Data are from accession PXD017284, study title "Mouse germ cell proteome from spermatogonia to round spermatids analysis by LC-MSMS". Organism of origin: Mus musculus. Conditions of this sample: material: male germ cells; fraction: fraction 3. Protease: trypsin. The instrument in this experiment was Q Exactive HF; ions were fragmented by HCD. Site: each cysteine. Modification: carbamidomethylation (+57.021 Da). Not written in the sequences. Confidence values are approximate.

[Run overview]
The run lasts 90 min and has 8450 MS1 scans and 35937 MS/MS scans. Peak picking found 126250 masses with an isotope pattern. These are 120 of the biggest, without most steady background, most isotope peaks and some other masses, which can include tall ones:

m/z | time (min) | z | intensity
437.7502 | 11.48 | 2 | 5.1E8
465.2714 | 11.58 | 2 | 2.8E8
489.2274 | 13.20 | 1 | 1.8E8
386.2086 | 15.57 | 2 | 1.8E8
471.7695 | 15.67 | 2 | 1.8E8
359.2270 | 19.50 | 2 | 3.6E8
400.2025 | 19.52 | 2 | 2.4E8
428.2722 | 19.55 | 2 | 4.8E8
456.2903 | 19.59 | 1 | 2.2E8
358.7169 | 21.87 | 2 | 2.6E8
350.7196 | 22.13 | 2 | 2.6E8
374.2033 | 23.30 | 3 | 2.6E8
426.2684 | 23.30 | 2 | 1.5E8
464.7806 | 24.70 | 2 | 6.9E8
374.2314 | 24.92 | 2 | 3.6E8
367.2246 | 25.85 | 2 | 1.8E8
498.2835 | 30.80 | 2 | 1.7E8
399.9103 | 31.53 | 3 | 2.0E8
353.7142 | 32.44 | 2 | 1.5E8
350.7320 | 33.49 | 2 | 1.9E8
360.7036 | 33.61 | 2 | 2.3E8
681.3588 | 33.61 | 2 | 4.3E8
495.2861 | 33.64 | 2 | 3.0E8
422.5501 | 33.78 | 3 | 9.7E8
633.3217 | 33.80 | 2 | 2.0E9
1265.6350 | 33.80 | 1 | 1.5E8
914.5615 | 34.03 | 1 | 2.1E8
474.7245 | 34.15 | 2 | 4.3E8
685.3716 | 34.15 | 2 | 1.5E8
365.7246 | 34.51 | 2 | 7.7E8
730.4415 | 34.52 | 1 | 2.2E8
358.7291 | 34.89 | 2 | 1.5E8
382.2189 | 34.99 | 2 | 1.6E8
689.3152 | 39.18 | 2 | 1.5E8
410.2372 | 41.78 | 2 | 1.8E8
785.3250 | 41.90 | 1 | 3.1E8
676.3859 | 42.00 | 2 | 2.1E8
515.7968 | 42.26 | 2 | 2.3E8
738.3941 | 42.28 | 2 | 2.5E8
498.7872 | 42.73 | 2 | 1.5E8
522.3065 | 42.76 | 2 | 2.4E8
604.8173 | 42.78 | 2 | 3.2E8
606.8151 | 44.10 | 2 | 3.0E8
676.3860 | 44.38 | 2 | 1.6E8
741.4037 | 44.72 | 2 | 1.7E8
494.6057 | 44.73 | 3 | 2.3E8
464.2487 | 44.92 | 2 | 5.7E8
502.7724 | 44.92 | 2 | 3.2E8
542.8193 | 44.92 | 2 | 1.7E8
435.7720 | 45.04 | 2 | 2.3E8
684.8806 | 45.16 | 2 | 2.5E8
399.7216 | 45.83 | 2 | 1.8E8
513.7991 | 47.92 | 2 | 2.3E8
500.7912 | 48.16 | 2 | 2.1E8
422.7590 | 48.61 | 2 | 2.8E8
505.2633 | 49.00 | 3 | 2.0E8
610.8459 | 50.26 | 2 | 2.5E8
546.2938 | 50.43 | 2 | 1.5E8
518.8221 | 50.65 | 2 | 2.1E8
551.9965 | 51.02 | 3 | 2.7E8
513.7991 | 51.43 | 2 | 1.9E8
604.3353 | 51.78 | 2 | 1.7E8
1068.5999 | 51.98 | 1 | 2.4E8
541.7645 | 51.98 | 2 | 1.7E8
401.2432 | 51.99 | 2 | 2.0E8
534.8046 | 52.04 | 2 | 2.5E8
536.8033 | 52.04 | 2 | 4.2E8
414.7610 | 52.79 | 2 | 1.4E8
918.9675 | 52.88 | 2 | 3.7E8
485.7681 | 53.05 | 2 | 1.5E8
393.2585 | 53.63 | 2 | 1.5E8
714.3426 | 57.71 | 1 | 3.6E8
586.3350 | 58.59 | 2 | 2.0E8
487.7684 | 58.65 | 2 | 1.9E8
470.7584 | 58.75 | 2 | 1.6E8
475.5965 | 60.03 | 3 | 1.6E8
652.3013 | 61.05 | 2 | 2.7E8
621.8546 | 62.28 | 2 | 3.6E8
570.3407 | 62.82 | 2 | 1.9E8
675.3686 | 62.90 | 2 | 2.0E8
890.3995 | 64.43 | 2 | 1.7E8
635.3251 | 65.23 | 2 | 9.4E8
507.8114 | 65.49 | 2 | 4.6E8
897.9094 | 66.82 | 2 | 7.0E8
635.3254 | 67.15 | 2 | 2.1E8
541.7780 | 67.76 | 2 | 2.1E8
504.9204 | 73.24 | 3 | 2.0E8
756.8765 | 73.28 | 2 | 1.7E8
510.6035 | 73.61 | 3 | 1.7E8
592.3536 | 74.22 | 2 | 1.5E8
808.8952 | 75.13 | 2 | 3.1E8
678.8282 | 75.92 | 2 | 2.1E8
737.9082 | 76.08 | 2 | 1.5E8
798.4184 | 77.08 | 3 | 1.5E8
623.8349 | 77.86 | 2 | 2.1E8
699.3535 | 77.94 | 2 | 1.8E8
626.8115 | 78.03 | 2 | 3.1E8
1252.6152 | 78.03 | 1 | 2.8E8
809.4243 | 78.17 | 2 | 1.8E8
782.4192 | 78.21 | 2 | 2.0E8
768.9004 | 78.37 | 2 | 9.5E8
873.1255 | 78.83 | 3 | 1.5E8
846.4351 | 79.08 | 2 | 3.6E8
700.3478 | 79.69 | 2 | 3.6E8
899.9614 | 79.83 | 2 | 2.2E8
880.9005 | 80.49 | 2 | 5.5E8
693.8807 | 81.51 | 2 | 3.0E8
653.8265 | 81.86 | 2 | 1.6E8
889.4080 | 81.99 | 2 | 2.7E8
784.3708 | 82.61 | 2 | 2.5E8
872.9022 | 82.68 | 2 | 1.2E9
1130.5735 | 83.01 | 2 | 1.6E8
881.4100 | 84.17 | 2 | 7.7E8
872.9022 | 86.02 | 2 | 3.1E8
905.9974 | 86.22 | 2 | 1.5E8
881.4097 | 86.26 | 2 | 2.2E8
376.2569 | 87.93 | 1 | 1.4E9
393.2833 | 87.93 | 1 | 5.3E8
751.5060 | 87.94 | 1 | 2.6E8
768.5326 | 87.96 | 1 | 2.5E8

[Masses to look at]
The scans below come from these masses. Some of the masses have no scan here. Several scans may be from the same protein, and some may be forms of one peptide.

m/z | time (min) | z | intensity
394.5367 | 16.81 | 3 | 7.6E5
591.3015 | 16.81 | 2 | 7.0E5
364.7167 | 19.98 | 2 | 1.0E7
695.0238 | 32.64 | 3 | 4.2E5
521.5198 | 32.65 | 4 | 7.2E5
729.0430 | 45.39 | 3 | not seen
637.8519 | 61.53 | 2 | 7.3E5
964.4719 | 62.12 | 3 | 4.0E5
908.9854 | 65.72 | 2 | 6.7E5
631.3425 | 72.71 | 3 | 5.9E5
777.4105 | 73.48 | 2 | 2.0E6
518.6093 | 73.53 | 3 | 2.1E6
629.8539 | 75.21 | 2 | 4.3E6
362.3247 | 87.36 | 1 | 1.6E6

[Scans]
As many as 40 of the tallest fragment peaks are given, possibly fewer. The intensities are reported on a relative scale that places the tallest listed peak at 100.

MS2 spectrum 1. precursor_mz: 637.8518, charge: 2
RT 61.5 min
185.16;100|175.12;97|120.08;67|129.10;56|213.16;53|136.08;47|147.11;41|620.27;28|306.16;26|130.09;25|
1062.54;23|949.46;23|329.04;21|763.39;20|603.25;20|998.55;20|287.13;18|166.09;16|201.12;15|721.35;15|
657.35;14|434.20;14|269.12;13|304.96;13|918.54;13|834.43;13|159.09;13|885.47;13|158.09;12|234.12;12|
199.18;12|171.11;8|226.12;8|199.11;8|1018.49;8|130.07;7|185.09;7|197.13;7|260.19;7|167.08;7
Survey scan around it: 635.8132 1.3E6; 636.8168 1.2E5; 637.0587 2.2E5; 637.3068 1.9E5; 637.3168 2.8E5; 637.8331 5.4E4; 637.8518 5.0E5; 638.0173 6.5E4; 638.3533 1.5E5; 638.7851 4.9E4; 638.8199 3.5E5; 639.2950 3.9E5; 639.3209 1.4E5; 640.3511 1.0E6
Candidate: VLLDLDM[Oxidation]QAIK
Confidence: near certain
Also possible: none in contention
Ions assigned: 129.10 is y1-18, 130.09 is y1-17, 147.11 is y1, 185.16 is a2, 213.16 is b2, 260.19 is y2, 721.35 is y6, 834.43 is y7, 885.47 is y8-64, 949.46 is y8, 998.55 is y9-64, 1062.54 is y9

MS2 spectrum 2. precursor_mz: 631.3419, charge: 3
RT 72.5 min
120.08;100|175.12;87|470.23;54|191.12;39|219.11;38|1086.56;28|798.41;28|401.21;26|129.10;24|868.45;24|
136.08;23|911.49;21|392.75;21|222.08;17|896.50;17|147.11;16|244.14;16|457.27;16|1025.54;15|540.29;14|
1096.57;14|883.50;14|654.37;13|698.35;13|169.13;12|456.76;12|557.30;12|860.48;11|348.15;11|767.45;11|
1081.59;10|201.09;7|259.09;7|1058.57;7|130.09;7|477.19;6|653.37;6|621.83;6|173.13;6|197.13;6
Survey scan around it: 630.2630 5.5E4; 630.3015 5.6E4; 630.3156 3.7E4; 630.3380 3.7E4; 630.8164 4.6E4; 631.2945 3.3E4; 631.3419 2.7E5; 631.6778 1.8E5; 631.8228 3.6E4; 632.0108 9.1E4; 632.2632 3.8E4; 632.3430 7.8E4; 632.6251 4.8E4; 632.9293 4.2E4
Candidate: no peptide assigned

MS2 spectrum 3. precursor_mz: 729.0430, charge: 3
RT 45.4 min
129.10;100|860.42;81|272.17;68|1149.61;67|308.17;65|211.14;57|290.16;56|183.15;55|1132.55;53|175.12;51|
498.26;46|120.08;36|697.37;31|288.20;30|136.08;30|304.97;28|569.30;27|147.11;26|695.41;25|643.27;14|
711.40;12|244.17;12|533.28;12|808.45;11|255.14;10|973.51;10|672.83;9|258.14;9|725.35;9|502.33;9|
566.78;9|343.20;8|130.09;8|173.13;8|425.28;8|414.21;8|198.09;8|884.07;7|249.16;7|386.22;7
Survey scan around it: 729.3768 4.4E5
Candidate: IKPSQSAGDINTIYQAPEPR
Confidence: very likely
Also possible: none in contention
Ions assigned: 136.08 is Imm-Y, 175.12 is y1, 255.14 is y2-17, 272.17 is y2, 498.26 is y4, 569.30 is y5, 860.42 is y7, 973.51 is y8

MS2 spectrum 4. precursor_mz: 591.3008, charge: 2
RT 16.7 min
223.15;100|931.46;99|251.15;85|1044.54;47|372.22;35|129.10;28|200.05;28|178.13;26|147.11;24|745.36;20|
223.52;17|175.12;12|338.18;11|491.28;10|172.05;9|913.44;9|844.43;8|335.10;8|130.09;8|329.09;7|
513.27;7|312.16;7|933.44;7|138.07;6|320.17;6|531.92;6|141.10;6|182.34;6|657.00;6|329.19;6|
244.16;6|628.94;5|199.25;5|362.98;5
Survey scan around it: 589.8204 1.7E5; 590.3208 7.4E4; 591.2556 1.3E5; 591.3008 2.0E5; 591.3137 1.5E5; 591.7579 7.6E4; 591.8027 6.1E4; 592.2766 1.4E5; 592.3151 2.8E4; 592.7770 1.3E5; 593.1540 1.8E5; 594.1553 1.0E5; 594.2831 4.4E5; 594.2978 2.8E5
Candidate: HLSVSSQNPGR
Confidence: near certain
Also possible: none in contention
Ions assigned: 175.12 is y1, 223.15 is a2, 251.15 is b2, 312.16 is y3-17, 329.19 is y3, 338.18 is b3, 745.36 is y7, 844.43 is y8, 913.44 is y9-18, 931.46 is y9, 933.44 is b9-17, 1044.54 is y10

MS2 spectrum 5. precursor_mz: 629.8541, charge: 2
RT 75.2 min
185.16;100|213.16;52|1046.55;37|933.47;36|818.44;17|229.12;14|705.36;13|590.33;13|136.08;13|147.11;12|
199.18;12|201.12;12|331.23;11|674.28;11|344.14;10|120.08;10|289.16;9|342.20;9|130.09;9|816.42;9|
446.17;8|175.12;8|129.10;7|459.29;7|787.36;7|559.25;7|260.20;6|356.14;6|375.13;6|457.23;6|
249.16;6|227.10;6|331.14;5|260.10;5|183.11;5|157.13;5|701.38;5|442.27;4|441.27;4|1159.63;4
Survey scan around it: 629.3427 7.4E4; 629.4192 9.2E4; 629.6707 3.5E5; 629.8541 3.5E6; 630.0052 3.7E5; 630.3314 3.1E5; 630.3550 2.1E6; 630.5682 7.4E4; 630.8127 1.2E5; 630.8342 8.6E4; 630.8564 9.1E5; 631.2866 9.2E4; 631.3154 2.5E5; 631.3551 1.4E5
Compared with scan 1, this peptide measures about 16.00 Da lighter. The peaks in common include scan 1's b2, y1 and y2. Moved by the same mass: scan 1's y6 to 705.36, y7 to 818.44, y8 to 933.47, y9 to 1046.55.
Candidate: VLLDLDMQAIK
Confidence: near certain
Also possible: none in contention
Ions assigned: 129.10 is y1-18, 130.09 is y1-17, 147.11 is y1, 185.16 is a2, 201.12 is internal LD-28, 213.16 is b2, 229.12 is internal LD, 260.10 is internal MQ, 260.20 is y2, 331.14 is internal MQA, 331.23 is y3, 342.20 is internal LLD, 344.14 is internal DLD, 375.13 is internal DMQ, 441.27 is b4, 442.27 is y4-17, 446.17 is internal DMQA, 457.23 is internal LDLD, 459.29 is y4, 590.33 is y5, 705.36 is y6, 818.44 is y7, 933.47 is y8, 1046.55 is y9, 1159.63 is y10

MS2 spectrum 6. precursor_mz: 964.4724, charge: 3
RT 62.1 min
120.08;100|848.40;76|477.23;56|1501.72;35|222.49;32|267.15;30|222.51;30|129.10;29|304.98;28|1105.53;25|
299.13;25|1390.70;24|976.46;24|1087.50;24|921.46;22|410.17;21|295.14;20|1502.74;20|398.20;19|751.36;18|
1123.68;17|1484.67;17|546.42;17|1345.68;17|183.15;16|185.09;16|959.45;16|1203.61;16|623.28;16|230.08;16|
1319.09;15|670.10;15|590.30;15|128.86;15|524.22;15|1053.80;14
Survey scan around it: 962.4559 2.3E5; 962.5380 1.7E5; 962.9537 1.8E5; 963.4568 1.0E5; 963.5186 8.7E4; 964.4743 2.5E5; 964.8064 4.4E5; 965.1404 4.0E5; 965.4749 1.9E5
Candidate: FFDNVINKDSPLPSNVQQGSNISNEK
Confidence: very likely
Also possible: none in contention
Ions assigned: 120.08 is Imm-F, 129.10 is y1-18, 185.09 is internal SP, 230.08 is internal DN, 267.15 is a2, 295.14 is b2, 299.13 is internal PSN, 398.20 is internal PSNV, 410.17 is b3, 477.23 is y4, 590.30 is y5, 623.28 is b5, 751.36 is y14^2, 848.40 is y8, 959.45 is y9-17, 976.46 is y9, 1087.50 is y10-17, 1203.61 is y11, 1390.70 is b12, 1484.67 is y14-17, 1501.72 is y14

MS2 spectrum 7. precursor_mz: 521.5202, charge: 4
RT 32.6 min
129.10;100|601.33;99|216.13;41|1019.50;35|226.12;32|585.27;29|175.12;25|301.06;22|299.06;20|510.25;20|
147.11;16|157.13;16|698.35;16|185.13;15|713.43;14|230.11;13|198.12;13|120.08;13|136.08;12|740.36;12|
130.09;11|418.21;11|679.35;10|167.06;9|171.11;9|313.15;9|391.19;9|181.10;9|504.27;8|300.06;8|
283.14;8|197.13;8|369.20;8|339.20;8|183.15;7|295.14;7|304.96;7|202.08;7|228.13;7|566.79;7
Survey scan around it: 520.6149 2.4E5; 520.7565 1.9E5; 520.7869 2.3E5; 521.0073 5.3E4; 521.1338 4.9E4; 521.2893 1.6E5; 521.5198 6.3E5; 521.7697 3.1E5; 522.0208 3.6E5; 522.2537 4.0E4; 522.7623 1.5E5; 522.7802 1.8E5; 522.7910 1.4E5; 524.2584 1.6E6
Candidate: IATQPTNPQLPSHISEHGR
Confidence: near certain
Also possible: none in contention
Ions assigned: 157.13 is a2, 175.12 is y1, 185.13 is b2, 295.14 is internal PTN-18, 313.15 is internal PTN, 339.20 is internal PQL, 369.20 is y3, 418.21 is y7^2, 510.25 is y9^2, 566.79 is y10^2, 585.27 is y5, 679.35 is y12^2, 698.35 is y6, 1019.50 is y9

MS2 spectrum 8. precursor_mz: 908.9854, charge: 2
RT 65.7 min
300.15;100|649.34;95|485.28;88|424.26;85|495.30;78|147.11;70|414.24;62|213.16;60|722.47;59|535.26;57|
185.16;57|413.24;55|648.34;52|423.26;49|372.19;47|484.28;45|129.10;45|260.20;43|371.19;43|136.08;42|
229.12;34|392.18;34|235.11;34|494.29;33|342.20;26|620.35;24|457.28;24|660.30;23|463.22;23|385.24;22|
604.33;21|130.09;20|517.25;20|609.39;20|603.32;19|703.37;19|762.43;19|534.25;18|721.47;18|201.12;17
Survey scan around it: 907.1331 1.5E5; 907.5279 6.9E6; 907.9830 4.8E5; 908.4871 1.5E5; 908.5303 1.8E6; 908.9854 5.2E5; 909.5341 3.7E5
Candidate: VLLDLDMQAIKDNQAK selected as M+2
Confidence: toss-up
Also possible: SLLADTRQLAAQMRDK, long shot
Ions assigned (top candidate): 129.10 is y1-18, 130.09 is y1-17, 147.11 is y1, 185.16 is a2, 201.12 is y2-17, 213.16 is b2, 423.26 is b4-18, 703.37 is y6

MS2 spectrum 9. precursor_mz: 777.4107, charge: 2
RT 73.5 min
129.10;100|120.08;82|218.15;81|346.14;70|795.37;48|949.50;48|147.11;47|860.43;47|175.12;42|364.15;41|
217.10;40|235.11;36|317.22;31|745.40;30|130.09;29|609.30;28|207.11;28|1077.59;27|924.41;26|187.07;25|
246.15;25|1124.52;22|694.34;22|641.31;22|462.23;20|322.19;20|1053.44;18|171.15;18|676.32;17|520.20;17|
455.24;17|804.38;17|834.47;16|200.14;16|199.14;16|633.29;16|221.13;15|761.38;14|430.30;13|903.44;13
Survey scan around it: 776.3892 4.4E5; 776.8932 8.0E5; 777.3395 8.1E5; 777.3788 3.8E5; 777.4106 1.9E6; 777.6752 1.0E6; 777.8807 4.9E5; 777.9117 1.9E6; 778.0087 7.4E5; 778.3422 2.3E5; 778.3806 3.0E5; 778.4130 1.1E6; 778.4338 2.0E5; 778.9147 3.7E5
Candidate: FSELKDFEQLVAK
Confidence: near certain
Also possible: none in contention
Ions assigned: 120.08 is Imm-F, 129.10 is y1-18, 130.09 is y1-17, 147.11 is y1, 200.14 is y2-18, 207.11 is a2, 217.10 is b2-18, 218.15 is y2, 235.11 is b2, 317.22 is y3, 346.14 is b3-18, 364.15 is b3, 430.30 is y4, 520.20 is internal DFEQ, 834.47 is y7, 949.50 is y8, 1077.59 is y9, 1124.52 is b9
Further peaks fit a co-eluting peptide: AFVHWYVGEGMEEGEFSEAR, 3+, precursor 777.34. Ions: 175.12 is y1, 246.15 is y2, 455.24 is b4, 462.23 is y4, 609.30 is y5, 641.31 is b5, 804.38 is b6, 924.41 is y8, 1053.44 is y9

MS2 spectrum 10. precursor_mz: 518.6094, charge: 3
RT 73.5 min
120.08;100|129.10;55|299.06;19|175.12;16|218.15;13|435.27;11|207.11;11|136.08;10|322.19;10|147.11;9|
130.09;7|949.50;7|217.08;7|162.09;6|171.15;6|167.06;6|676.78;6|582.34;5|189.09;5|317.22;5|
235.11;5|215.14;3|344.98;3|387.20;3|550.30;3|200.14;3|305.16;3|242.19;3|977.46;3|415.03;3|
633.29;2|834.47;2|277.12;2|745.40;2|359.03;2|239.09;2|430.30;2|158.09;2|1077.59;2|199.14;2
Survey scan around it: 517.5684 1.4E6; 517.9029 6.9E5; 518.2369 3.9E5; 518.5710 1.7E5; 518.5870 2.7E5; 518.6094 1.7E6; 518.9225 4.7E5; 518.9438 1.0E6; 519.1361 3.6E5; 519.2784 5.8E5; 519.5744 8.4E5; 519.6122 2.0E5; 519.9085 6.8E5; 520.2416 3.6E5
The same neutral mass as scan 9, at another charge and at about the same time. The peaks in common include that scan's b2, y1, y2, y3, y4, y7, y8 and y9.
Candidate: FSELKDFEQLVAK
Confidence: near certain
Also possible: none in contention
Ions assigned: 120.08 is Imm-F, 129.10 is y1-18, 130.09 is y1-17, 147.11 is y1, 189.09 is internal SE-28, 200.14 is y2-18, 207.11 is a2, 217.08 is internal SE, 218.15 is y2, 235.11 is b2, 242.19 is internal LK, 277.12 is internal FE, 317.22 is y3, 430.30 is y4, 834.47 is y7, 949.50 is y8, 1077.59 is y9

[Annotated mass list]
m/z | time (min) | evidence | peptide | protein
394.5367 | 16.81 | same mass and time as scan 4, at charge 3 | HLSVSSQNPGR | Map3k3
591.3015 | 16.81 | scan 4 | HLSVSSQNPGR | Map3k3
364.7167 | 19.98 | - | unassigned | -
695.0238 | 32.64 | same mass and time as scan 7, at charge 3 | IATQPTNPQLPSHISEHGR | Map3k3
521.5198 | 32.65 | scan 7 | IATQPTNPQLPSHISEHGR | Map3k3
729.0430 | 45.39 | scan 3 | IKPSQSAGDINTIYQAPEPR | Map3k3
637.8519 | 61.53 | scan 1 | VLLDLDM[Oxidation]QAIK | Abca5
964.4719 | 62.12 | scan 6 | FFDNVINKDSPLPSNVQQGSNISNEK | Tbc1d8b
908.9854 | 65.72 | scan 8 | VLLDLDMQAIKDNQAK selected as M+2 (only a guess) | Abca5, if the peptide is right
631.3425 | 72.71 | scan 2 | unassigned | -
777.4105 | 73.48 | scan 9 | FSELKDFEQLVAK | Tbc1d8b
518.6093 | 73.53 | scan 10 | FSELKDFEQLVAK | Tbc1d8b
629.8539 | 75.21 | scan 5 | VLLDLDMQAIK | Abca5
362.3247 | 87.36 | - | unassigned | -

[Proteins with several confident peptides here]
- Scans 3, 4 and 7: 3 peptides of Mitogen-activated protein kinase kinase kinase 3 (Map3k3, Q61084). These scans cover residues 142-161, 164-174 and 579-597 of its 626 residues.
- Scans 6, 9 and 10: 2 peptides of TBC1 domain family member 8B (Tbc1d8b, A3KGB4). These scans cover residues 371-383 and 708-733 of its 1114 residues.